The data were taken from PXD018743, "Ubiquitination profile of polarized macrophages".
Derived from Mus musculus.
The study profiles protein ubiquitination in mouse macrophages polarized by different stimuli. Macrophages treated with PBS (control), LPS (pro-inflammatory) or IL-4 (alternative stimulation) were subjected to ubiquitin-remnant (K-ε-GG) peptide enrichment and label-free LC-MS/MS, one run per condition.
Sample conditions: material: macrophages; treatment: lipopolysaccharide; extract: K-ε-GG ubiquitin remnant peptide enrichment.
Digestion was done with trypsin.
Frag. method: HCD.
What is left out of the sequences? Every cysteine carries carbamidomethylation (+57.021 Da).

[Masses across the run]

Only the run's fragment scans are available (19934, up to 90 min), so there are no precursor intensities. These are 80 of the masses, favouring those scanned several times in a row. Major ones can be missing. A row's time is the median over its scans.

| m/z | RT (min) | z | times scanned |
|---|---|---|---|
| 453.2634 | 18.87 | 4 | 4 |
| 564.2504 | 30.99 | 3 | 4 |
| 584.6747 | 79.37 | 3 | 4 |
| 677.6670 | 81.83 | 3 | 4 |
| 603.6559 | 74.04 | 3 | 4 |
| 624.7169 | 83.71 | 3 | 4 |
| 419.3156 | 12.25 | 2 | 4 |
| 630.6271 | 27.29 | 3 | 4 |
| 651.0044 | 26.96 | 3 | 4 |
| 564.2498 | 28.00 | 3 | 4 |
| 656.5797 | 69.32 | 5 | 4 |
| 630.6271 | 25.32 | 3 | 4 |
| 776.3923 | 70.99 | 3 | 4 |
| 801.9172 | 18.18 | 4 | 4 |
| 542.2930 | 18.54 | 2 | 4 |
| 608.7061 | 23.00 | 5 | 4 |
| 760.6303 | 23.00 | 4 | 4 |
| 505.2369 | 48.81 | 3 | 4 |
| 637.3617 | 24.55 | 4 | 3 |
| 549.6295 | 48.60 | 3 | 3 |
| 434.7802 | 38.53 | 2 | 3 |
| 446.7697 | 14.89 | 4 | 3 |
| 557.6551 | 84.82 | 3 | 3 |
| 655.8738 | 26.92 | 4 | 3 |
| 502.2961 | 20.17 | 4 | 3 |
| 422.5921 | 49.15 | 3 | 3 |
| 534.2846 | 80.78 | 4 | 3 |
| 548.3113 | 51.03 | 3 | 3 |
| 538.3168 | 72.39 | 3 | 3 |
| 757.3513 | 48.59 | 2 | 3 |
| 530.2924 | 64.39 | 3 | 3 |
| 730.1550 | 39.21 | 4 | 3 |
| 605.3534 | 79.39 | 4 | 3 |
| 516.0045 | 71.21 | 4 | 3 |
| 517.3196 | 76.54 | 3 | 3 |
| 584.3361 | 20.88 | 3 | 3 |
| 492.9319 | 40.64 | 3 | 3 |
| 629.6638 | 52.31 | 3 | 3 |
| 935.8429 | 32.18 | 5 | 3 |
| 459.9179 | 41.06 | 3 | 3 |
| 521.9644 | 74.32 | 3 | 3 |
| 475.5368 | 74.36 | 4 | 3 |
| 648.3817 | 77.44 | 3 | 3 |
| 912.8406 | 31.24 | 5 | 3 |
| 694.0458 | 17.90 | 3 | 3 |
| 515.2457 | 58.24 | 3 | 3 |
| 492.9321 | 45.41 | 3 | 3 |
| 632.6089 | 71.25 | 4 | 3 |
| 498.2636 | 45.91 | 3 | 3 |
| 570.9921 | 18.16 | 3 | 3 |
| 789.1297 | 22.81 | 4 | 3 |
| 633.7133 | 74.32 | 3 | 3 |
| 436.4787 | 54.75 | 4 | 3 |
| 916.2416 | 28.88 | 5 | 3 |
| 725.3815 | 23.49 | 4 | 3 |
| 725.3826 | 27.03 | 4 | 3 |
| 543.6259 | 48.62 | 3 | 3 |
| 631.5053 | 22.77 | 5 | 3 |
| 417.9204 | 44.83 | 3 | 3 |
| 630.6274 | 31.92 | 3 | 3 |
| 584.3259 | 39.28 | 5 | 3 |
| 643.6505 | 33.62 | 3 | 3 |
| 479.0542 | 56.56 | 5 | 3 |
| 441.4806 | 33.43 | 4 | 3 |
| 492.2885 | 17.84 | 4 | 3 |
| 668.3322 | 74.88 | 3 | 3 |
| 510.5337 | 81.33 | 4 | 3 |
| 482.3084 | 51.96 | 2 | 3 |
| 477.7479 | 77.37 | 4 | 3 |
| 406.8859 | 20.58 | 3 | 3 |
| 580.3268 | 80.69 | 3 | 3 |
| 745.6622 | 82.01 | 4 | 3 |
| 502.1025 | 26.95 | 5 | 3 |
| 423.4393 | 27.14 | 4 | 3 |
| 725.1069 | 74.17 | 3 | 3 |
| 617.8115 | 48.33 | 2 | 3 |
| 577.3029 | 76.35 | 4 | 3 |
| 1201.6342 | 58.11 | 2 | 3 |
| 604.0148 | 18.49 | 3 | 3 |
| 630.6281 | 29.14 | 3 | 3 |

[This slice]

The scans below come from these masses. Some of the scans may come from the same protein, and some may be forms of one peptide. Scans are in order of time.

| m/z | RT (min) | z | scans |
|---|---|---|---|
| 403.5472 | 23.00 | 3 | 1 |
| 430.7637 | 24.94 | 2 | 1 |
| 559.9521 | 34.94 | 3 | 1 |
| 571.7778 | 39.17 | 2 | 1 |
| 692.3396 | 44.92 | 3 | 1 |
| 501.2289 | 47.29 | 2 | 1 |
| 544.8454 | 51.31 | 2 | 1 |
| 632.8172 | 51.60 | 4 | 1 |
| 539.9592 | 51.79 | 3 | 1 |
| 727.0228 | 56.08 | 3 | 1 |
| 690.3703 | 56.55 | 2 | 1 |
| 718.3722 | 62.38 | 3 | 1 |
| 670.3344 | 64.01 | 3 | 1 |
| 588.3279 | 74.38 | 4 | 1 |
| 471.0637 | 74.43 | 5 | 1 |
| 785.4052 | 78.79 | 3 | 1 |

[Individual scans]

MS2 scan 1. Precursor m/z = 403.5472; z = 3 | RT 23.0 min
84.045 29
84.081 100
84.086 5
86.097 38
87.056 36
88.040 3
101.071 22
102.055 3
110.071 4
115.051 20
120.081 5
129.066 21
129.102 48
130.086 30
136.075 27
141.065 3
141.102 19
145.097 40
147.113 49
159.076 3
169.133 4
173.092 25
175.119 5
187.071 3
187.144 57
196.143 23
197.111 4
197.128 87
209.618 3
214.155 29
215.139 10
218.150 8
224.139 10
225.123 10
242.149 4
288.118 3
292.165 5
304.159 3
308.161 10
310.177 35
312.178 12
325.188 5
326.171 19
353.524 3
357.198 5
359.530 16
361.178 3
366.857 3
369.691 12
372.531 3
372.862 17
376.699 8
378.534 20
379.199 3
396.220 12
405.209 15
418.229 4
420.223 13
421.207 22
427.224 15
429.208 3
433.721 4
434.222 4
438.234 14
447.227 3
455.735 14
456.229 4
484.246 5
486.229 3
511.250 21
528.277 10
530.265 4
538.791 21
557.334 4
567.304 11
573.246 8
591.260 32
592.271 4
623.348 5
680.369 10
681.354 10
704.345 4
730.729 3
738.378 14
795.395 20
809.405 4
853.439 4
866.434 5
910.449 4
Candidate peptides:
1. QITADK(gg)QYK | near certain, 99%
Annotated peaks: 147.113 is y1; 310.177 is y2; 438.234 is y3; 680.369 is y4; 795.395 is y5; 866.434 is y6; 433.721 is y6²⁺; 484.246 is y7²⁺; 242.149 is b2; 129.102 is y1-H2O; 130.086 is y1-NH3; 292.165 is y2-H2O; 420.223 is y3-H2O; 421.207 is y3-NH3; 224.139 is b2-H2O; 225.123 is b2-NH3; 325.188 is b3-H2O; 326.171 is b3-NH3; 396.220 is b4-H2O; 511.250 is b5-H2O; 101.071 is a1; 214.155 is a2; 288.118 is int. TAD; 429.208 is int. ADK(gg); 486.229 is int. DK(gg)Q; 84.045 is imm. Q-NH3; 84.081 is imm. K-NH3; 86.097 is imm. L/I; 88.040 is imm. D; 136.075 is imm. Y

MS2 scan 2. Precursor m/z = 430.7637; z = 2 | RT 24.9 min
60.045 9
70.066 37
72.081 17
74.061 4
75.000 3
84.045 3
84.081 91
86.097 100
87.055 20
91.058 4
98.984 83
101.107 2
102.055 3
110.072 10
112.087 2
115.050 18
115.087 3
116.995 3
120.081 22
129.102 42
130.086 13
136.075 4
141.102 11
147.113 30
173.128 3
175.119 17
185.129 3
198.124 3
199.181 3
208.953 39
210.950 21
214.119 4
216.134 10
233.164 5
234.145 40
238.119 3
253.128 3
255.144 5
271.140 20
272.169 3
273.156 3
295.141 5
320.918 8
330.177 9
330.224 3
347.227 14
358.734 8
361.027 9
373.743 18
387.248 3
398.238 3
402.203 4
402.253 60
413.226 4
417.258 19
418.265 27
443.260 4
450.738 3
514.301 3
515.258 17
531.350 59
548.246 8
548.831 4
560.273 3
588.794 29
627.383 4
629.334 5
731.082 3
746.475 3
Candidate peptides:
1. SK(gg)LALSK | near certain, 99%
Annotated peaks: 147.113 is y1; 234.145 is y2; 347.227 is y3; 418.265 is y4; 531.350 is y5; 387.248 is y6²⁺; 330.177 is b2; 443.260 is b3; 514.301 is b4; 627.383 is b5; 129.102 is y1-H2O; 130.086 is y1-NH3; 216.134 is y2-H2O; 60.045 is a1; 84.081 is imm. K-NH3; 86.097 is imm. L/I; 101.107 is imm. K

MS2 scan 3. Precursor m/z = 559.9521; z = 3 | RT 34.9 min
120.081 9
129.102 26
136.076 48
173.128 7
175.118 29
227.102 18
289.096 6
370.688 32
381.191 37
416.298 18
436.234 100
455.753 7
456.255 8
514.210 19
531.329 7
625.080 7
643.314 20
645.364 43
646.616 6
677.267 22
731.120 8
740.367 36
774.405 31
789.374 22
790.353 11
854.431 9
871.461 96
Candidate peptides:
1. QCK(gg)YLPENDLKR | near certain, 99%
Annotated peaks: 175.118 is y1; 416.298 is y3; 531.329 is y4; 645.364 is y5; 774.405 is y6; 871.461 is y7; 436.234 is y7²⁺; 289.096 is b2; 854.431 is y7-NH3; 514.210 is b3-NH3; 677.267 is b4-NH3; 789.374 is b5-H2O; 790.353 is b5-NH3; 227.102 is int. PE; 136.076 is imm. Y

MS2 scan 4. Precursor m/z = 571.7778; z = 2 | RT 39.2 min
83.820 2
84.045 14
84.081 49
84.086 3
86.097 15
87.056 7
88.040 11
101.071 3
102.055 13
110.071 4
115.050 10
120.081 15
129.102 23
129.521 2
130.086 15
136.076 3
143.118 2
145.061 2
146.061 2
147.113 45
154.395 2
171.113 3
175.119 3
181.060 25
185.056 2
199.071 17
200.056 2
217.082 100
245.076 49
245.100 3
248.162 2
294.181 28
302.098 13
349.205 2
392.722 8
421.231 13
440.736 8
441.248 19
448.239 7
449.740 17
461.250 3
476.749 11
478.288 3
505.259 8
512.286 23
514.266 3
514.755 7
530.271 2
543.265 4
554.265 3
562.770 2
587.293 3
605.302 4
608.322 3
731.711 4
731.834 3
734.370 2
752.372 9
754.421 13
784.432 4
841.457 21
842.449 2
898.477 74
Candidate peptides:
1. DEGSK(gg)AFFK | near certain, 99%
Annotated peaks: 147.113 is y1; 294.181 is y2; 441.248 is y3; 512.286 is y4; 754.421 is y5; 841.457 is y6; 421.231 is y6²⁺; 898.477 is y7; 449.740 is y7²⁺; 514.266 is y8²⁺; 245.076 is b2; 302.098 is b3; 129.102 is y1-H2O; 130.086 is y1-NH3; 440.736 is y7-H2O²⁺; 505.259 is y8-H2O²⁺; 88.040 is a1; 217.082 is a2; 562.770 is precursor-H2O²⁺; 145.061 is int. GS; 461.250 is int. K(gg)AF; 608.322 is int. K(gg)AFF; 84.045 is imm. E-H2O; 84.081 is imm. K-NH3; 102.055 is imm. E; 120.081 is imm. F

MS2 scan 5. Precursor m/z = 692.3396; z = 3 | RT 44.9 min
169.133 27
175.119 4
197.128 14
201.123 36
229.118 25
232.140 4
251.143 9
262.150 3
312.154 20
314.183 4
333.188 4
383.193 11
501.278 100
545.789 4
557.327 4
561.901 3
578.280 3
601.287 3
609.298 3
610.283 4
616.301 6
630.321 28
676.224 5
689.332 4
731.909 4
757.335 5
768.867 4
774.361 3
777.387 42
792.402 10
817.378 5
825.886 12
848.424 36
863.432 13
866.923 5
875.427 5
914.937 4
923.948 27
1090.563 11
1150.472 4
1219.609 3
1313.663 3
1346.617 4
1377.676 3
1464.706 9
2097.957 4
Candidate peptides:
1. VEPVDASGTEK(gg)AFEPATGR | near certain, 99%
Annotated peaks: 175.119 is y1; 232.140 is y2; 333.188 is y3; 501.278 is y5; 251.143 is y5²⁺; 630.321 is y6; 777.387 is y7; 848.424 is y8; 1090.563 is y9; 545.789 is y9²⁺; 1219.609 is y10; 1377.676 is y12; 689.332 is y12²⁺; 1464.706 is y13; 825.886 is y15²⁺; 875.427 is y16²⁺; 923.948 is y17²⁺; 616.301 is y17³⁺; 229.118 is b2; 817.378 is y15-NH3²⁺; 914.937 is y17-H2O²⁺; 201.123 is a2; 169.133 is int. PV-CO; 197.128 is int. PV; 312.154 is int. PVD; 314.183 is int. K(gg)A; 383.193 is int. PVDA

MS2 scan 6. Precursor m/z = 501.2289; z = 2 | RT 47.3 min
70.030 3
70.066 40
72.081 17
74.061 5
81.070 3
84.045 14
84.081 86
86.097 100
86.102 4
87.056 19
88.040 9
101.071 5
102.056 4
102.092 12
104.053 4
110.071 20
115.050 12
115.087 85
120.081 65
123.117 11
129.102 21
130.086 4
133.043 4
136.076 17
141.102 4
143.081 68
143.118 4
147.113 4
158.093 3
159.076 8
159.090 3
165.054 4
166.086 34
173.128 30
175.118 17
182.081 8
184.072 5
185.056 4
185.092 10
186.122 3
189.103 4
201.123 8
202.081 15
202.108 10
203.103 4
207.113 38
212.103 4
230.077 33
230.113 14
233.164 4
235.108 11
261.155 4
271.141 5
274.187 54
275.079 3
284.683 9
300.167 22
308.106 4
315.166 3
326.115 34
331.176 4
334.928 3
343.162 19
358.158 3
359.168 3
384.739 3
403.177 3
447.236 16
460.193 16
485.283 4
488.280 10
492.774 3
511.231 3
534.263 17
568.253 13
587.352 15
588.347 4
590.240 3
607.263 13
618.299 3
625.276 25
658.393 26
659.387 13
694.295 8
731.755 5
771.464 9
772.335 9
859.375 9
Candidate peptides:
1. AASFGK(gg)CF | near certain, 99%
Annotated peaks: 166.086 is y1; 326.115 is y2; 568.253 is y3; 625.276 is y4; 859.375 is y6; 143.081 is b2; 230.113 is b3; 308.106 is y2-H2O; 607.263 is y4-H2O; 212.103 is b3-H2O; 359.168 is b4-H2O; 115.087 is a2; 447.236 is int. FGK(gg); 460.193 is int. GK(gg)C; 534.263 is int. SFGK(gg); 120.081 is imm. F; 133.043 is imm. C(cam)

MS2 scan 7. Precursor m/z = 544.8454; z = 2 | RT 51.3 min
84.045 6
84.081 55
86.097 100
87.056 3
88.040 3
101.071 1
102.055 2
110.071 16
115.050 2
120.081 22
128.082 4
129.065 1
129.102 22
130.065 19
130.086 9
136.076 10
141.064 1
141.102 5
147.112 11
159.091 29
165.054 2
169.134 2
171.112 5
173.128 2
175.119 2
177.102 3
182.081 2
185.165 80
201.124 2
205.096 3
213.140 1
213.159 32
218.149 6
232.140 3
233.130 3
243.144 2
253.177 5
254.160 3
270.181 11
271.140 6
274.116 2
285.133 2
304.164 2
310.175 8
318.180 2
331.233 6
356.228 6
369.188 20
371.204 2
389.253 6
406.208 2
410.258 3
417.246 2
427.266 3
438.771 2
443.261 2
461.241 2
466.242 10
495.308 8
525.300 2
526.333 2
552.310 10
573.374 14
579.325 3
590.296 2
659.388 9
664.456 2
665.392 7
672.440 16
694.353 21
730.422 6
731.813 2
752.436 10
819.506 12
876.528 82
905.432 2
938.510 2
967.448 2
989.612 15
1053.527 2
Candidate peptides:
1. VLGFVK(gg)LAK | near certain, 99%
Annotated peaks: 147.112 is y1; 218.149 is y2; 331.233 is y3; 573.374 is y4; 672.440 is y5; 819.506 is y6; 410.258 is y6²⁺; 876.528 is y7; 438.771 is y7²⁺; 989.612 is y8; 495.308 is y8²⁺; 213.159 is b2; 270.181 is b3; 417.246 is b4; 129.102 is y1-H2O; 130.086 is y1-NH3; 201.124 is y2-NH3; 427.266 is b7-H2O²⁺; 185.165 is a2; 389.253 is a4; 171.112 is int. LG; 177.102 is int. GF-CO; 205.096 is int. GF; 304.164 is int. GFV; 318.180 is int. LGF; 356.228 is int. K(gg)L; 526.333 is int. VK(gg)LA; 84.081 is imm. K-NH3; 86.097 is imm. L/I; 120.081 is imm. F

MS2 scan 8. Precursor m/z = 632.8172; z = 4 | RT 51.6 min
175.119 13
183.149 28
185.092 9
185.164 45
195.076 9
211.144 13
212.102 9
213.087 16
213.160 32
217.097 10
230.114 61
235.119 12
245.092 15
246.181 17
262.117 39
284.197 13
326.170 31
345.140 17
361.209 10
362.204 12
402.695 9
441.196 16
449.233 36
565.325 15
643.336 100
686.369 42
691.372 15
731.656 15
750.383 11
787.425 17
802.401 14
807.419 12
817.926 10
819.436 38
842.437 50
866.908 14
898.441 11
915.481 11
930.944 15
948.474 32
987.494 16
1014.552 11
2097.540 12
Candidate peptides:
1. TQDPLLAGHTGLDNFEQK(gg)SSQK | very likely, 90%
Annotated peaks: 362.204 is y3; 449.233 is y4; 691.372 is y5; 819.436 is y6; 948.474 is y7; 866.908 is y14²⁺; 930.944 is y16²⁺; 987.494 is y17²⁺; 230.114 is b2; 345.140 is b3; 802.401 is y6-NH3; 212.102 is b2-H2O; 213.087 is b2-NH3; 915.481 is b9-H2O; 326.170 is int. DPL

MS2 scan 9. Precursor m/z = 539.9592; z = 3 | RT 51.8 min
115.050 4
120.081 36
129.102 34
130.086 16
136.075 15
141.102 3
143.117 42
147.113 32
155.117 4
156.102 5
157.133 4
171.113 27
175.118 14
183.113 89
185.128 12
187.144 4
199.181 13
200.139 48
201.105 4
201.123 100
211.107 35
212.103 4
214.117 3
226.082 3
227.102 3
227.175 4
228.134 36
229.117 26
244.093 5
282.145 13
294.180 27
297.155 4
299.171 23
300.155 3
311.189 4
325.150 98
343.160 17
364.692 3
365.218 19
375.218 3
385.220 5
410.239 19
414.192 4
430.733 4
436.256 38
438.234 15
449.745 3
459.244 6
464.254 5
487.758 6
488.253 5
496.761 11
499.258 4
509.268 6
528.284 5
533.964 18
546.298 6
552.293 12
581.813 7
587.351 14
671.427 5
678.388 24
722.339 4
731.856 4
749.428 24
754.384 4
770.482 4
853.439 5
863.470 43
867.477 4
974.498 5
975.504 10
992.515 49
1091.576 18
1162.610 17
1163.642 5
Candidate peptides:
1. EVNLAVENAK(gg)AAFK | near certain, 99%
Annotated peaks: 147.113 is y1; 294.180 is y2; 365.218 is y3; 183.113 is y3²⁺; 436.256 is y4; 678.388 is y5; 749.428 is y6; 375.218 is y6²⁺; 863.470 is y7; 992.515 is y8; 496.761 is y8²⁺; 1091.576 is y9; 546.298 is y9²⁺; 1162.610 is y10; 581.813 is y10²⁺; 229.117 is b2; 343.160 is b3; 129.102 is y1-H2O; 130.086 is y1-NH3; 974.498 is y8-H2O; 487.758 is y8-H2O²⁺; 211.107 is b2-H2O; 325.150 is b3-H2O; 438.234 is b4-H2O; 509.268 is b5-H2O; 201.123 is a2; 143.117 is int. AV-CO; 157.133 is int. LA-CO; 171.113 is int. AV; 185.128 is int. LA; 200.139 is int. NL-CO; 214.117 is int. VN; 226.082 is int. EN-H2O; 228.134 is int. NL; 244.093 is int. EN; 282.145 is int. AVE-H2O; 299.171 is int. NLA; 300.155 is int. AVE; 385.220 is int. AK(gg)A; 499.258 is int. NAK(gg)A; 120.081 is imm. F

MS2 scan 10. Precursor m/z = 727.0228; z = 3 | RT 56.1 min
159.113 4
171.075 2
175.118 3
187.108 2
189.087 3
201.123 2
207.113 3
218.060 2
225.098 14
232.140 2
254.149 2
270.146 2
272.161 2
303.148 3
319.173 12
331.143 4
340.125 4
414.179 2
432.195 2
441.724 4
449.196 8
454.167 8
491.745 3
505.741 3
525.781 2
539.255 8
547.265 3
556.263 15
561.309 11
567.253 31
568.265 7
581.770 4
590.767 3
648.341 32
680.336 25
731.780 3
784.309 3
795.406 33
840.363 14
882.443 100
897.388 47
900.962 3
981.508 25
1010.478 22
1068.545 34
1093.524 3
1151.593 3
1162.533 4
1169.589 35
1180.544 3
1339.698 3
Candidate peptides:
1. SHDNIICGITSVSFSK(gg)SGR | near certain, 99%
Annotated peaks: 175.118 is y1; 232.140 is y2; 319.173 is y3; 561.309 is y4; 648.341 is y5; 795.406 is y6; 882.443 is y7; 441.724 is y7²⁺; 981.508 is y8; 1068.545 is y9; 1169.589 is y10; 1339.698 is y12; 225.098 is b2; 340.125 is b3; 454.167 is b4; 567.253 is b5; 680.336 is b6; 840.363 is b7; 897.388 is b8; 449.196 is b8²⁺; 1010.478 is b9; 505.741 is b9²⁺; 556.263 is b10²⁺; 1180.544 is b11-H2O; 590.767 is b11-H2O²⁺; 539.255 is a5; 159.113 is int. SV-CO; 171.075 is int. TS-H2O; 187.108 is int. SV; 189.087 is int. TS; 218.060 is int. CG; 254.149 is int. GIT-H2O; 272.161 is int. GIT; 331.143 is int. ICG

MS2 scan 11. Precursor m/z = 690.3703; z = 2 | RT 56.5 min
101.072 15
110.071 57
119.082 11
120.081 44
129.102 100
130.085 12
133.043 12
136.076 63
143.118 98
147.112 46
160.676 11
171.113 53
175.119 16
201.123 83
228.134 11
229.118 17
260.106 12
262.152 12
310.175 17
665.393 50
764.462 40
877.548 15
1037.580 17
Candidate peptides:
1. GLGDCLVK(gg)IYK | near certain, 99%
Annotated peaks: 147.112 is y1; 310.175 is y2; 665.393 is y4; 764.462 is y5; 877.548 is y6; 1037.580 is y7; 171.113 is b2; 228.134 is b3; 129.102 is y1-H2O; 130.085 is y1-NH3; 143.118 is a2; 133.043 is imm. C(cam); 136.076 is imm. Y

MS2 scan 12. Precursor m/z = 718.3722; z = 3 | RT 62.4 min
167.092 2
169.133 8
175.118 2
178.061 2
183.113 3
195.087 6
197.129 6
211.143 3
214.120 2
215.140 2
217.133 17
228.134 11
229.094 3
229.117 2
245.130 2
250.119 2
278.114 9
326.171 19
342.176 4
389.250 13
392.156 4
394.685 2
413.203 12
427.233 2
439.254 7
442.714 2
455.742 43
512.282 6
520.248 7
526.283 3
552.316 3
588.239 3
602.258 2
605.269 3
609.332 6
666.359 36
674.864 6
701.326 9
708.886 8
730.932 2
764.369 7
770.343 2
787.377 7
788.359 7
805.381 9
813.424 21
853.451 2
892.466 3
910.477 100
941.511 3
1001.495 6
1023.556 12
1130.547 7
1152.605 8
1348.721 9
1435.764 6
Candidate peptides:
1. INNYNVSPVELPFGGYK(gg)K | very likely, 95%
Annotated peaks: 389.250 is y2; 552.316 is y3; 609.332 is y4; 666.359 is y5; 813.424 is y6; 910.477 is y7; 455.742 is y7²⁺; 1023.556 is y8; 512.282 is y8²⁺; 1152.605 is y9; 1348.721 is y11; 674.864 is y11²⁺; 1435.764 is y12; 228.134 is b2; 342.176 is b3; 805.381 is b7; 1001.495 is b9; 1130.547 is b10; 602.258 is b5-NH3; 701.326 is b6-NH3; 787.377 is b7-H2O; 788.359 is b7-NH3; 169.133 is int. PV-CO; 197.129 is int. PV; 211.143 is int. LP; 214.120 is int. NV; 217.133 is int. PF-CO; 229.094 is int. NN; 229.117 is int. VE; 245.130 is int. PF; 250.119 is int. NY-CO; 278.114 is int. NY; 326.171 is int. PVE; 392.156 is int. NNY; 413.203 is int. SPVE; 439.254 is int. PVEL; 520.248 is int. GGYK(gg); 764.369 is int. PFGGYK(gg)

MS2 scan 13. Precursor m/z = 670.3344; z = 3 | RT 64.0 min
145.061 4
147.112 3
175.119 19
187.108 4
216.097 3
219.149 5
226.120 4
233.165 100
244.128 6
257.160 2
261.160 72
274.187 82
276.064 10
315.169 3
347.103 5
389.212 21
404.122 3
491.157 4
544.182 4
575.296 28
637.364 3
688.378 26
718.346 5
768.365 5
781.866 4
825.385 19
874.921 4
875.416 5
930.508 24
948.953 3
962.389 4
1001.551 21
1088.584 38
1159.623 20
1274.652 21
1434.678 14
Candidate peptides:
1. LFVSGACDASAK(gg)LWDVR | near certain, 99%
Annotated peaks: 175.119 is y1; 274.187 is y2; 389.212 is y3; 575.296 is y4; 688.378 is y5; 930.508 is y6; 1001.551 is y7; 1088.584 is y8; 1159.623 is y9; 1274.652 is y10; 781.866 is y13²⁺; 825.385 is y14²⁺; 874.921 is y15²⁺; 261.160 is b2; 257.160 is y2-NH3; 233.165 is a2; 145.061 is int. SG; 187.108 is int. VS; 216.097 is int. SGA; 226.120 is int. VSG-H2O; 244.128 is int. VSG; 276.064 is int. CD; 347.103 is int. ACD; 404.122 is int. GACD; 875.416 is y15²⁺ isotope

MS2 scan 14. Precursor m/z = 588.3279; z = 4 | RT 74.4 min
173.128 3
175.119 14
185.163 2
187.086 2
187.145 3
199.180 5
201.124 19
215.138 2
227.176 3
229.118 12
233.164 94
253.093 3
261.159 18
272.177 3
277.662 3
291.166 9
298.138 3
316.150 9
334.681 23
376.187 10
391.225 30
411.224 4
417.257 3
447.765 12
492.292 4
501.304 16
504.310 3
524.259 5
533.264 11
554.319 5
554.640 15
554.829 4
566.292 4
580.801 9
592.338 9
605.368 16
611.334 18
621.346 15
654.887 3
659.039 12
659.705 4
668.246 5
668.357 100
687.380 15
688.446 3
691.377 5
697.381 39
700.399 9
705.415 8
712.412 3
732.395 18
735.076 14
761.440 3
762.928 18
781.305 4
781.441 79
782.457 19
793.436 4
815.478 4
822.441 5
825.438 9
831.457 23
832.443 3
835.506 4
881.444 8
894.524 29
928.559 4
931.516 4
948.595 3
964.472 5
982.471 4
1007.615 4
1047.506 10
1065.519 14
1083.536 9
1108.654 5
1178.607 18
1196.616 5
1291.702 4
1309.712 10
Candidate peptides:
1. FLDLSLHDTVTTLILGGHNKR | near certain, 99%
Annotated peaks: 175.119 is y1; 417.257 is y3; 554.319 is y4; 277.662 is y4²⁺; 611.334 is y5; 668.357 is y6; 334.681 is y6²⁺; 781.441 is y7; 391.225 is y7²⁺; 894.524 is y8; 447.765 is y8²⁺; 1007.615 is y9; 504.310 is y9²⁺; 1108.654 is y10; 554.829 is y10²⁺; 654.887 is y12²⁺; 705.415 is y13²⁺; 762.928 is y14²⁺; 831.457 is y15²⁺; 554.640 is y15³⁺; 592.338 is y16³⁺; 931.516 is y17²⁺; 621.346 is y17³⁺; 659.039 is y18³⁺; 697.381 is y19³⁺; 735.076 is y20³⁺; 261.159 is b2; 376.187 is b3; 822.441 is y15-H2O²⁺; 233.164 is a2; 173.128 is int. LS-CO; 187.145 is int. TL-CO; 199.180 is int. LI-CO; 201.124 is int. LS; 215.138 is int. TL; 227.176 is int. LI; 229.118 is int. LD; 253.093 is int. HD; 298.138 is int. DLS-H2O; 316.150 is int. DLS

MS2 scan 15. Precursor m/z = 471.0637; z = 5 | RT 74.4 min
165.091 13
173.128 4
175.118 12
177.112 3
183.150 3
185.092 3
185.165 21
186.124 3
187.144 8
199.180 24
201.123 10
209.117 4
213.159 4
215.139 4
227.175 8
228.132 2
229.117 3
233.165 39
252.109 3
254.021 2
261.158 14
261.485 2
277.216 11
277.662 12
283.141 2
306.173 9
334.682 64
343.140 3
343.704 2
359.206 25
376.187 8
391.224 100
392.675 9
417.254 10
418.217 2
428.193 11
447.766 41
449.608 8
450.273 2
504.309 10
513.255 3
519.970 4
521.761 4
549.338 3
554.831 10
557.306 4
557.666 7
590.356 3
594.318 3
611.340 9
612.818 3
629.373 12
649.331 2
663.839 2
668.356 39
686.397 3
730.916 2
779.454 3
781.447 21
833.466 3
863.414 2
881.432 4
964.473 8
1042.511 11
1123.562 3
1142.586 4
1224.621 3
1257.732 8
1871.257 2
Candidate peptides:
1. FLDLSLHDTVTTLILGGHNKR picked at isotope +1 | near certain, 99%
Annotated peaks: 175.118 is y1; 417.254 is y3; 277.662 is y4²⁺; 611.340 is y5; 306.173 is y5²⁺; 668.356 is y6; 334.682 is y6²⁺; 781.447 is y7; 391.224 is y7²⁺; 447.766 is y8²⁺; 504.309 is y9²⁺; 554.831 is y10²⁺; 261.158 is b2; 376.187 is b3; 1042.511 is b9; 521.761 is b9²⁺; 594.318 is y5-NH3; 1123.562 is b10-H2O; 1224.621 is b11-H2O; 612.818 is b11-H2O²⁺; 233.165 is a2; 173.128 is int. LS-CO; 187.144 is int. TL-CO; 199.180 is int. LI-CO; 201.123 is int. LS; 215.139 is int. TL; 227.175 is int. LI; 228.132 is int. LGG; 229.117 is int. LD; 252.109 is int. HN

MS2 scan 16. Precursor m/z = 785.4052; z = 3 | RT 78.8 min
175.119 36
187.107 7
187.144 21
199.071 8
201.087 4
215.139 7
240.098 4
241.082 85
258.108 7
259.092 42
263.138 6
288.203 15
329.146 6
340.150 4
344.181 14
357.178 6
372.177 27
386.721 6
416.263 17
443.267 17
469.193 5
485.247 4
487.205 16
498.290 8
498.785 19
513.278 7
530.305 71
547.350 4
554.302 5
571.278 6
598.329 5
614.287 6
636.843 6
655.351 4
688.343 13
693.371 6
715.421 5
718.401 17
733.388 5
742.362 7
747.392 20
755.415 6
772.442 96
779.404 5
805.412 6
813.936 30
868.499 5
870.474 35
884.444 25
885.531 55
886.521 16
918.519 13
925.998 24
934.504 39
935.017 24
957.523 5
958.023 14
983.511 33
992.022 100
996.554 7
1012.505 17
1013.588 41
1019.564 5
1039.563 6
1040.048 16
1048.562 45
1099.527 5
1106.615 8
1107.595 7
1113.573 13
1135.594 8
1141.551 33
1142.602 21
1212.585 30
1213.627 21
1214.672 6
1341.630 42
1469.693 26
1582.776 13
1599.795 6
Candidate peptides:
1. (ac)-SELDQLRQEAEQLK(gg)NQIR | near certain, 99%
Annotated peaks: 175.119 is y1; 288.203 is y2; 416.263 is y3; 530.305 is y4; 772.442 is y5; 386.721 is y5²⁺; 885.531 is y6; 443.267 is y6²⁺; 1013.588 is y7; 813.936 is y12²⁺; 870.474 is y13²⁺; 934.504 is y14²⁺; 992.022 is y15²⁺; 1048.562 is y16²⁺; 259.092 is b2; 372.177 is b3; 487.205 is b4; 884.444 is b7; 1012.505 is b8; 1141.551 is b9; 571.278 is b9²⁺; 1212.585 is b10; 1341.630 is b11; 1469.693 is b12; 1582.776 is b13; 513.278 is y4-NH3; 755.415 is y5-NH3; 868.499 is y6-NH3; 996.554 is y7-NH3; 498.785 is y7-NH3²⁺; 598.329 is y9-H2O²⁺; 925.998 is y14-NH3²⁺; 983.511 is y15-NH3²⁺; 1039.563 is y16-H2O²⁺; 1040.048 is y16-NH3²⁺; 241.082 is b2-H2O; 469.193 is b4-H2O; 344.181 is a3; 779.404 is precursor-H2O³⁺; 201.087 is int. EA; 240.098 is int. QE-H2O; 258.108 is int. QE; 329.146 is int. QEA; 357.178 is int. LDQ; 485.247 is int. K(gg)NQ

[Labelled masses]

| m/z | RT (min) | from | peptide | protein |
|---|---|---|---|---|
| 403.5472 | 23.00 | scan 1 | QITADK(gg)QYK | Slc25a5 |
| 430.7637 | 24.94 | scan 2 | SK(gg)LALSK | Vps16 |
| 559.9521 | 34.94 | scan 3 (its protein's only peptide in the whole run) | QCK(gg)YLPENDLKR | Ppp6c (rests on one peptide) |
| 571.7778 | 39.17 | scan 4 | DEGSK(gg)AFFK | Slc25a5 |
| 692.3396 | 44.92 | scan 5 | VEPVDASGTEK(gg)AFEPATGR | Aldh9a1 |
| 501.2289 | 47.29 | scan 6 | AASFGK(gg)CF | Vps16 |
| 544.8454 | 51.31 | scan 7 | VLGFVK(gg)LAK | Aldh9a1 |
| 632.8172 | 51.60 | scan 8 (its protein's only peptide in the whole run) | TQDPLLAGHTGLDNFEQK(gg)SSQK | N4bp2 (rests on one peptide) |
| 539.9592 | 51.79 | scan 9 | EVNLAVENAK(gg)AAFK | Aldh9a1 |
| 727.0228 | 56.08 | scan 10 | SHDNIICGITSVSFSK(gg)SGR | Gnb1 |
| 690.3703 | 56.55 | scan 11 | GLGDCLVK(gg)IYK | Slc25a5 |
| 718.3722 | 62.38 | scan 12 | INNYNVSPVELPFGGYK(gg)K | Aldh9a1 |
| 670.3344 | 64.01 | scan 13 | LFVSGACDASAK(gg)LWDVR | Gnb1 |
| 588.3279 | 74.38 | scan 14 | FLDLSLHDTVTTLILGGHNKR | Vps16 |
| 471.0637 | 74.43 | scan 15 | FLDLSLHDTVTTLILGGHNKR picked at isotope +1 | Vps16 |
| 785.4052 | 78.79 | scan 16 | (ac)-SELDQLRQEAEQLK(gg)NQIR | Gnb1 |

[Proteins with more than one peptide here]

- Scans 1, 4 and 11: 3 peptides of ADP/ATP translocase 2 (Slc25a5, P51881). These scans cover residues 44-52, 156-166 and 264-272 of its 298 residues.
- Scans 2, 6, 14 and 15: 3 peptides of Vacuolar protein sorting-associated protein 16 homolog (Vps16, Q920Q4). These scans cover residues 402-409, 558-564 and 691-711 of its 839 residues.
- Scans 5, 7, 9 and 12: 4 peptides of 4-trimethylaminobutyraldehyde dehydrogenase (Aldh9a1, Q9JLJ2). These scans cover residues 20-38, 50-63, 339-347 and 445-462 of its 494 residues.
- Scans 10, 13 and 16: 3 peptides of Guanine nucleotide-binding protein G(I)/G(S)/G(T) subunit beta-1 (Gnb1, P62874). These scans cover residues 2-19, 198-214 and 265-283 of its 340 residues.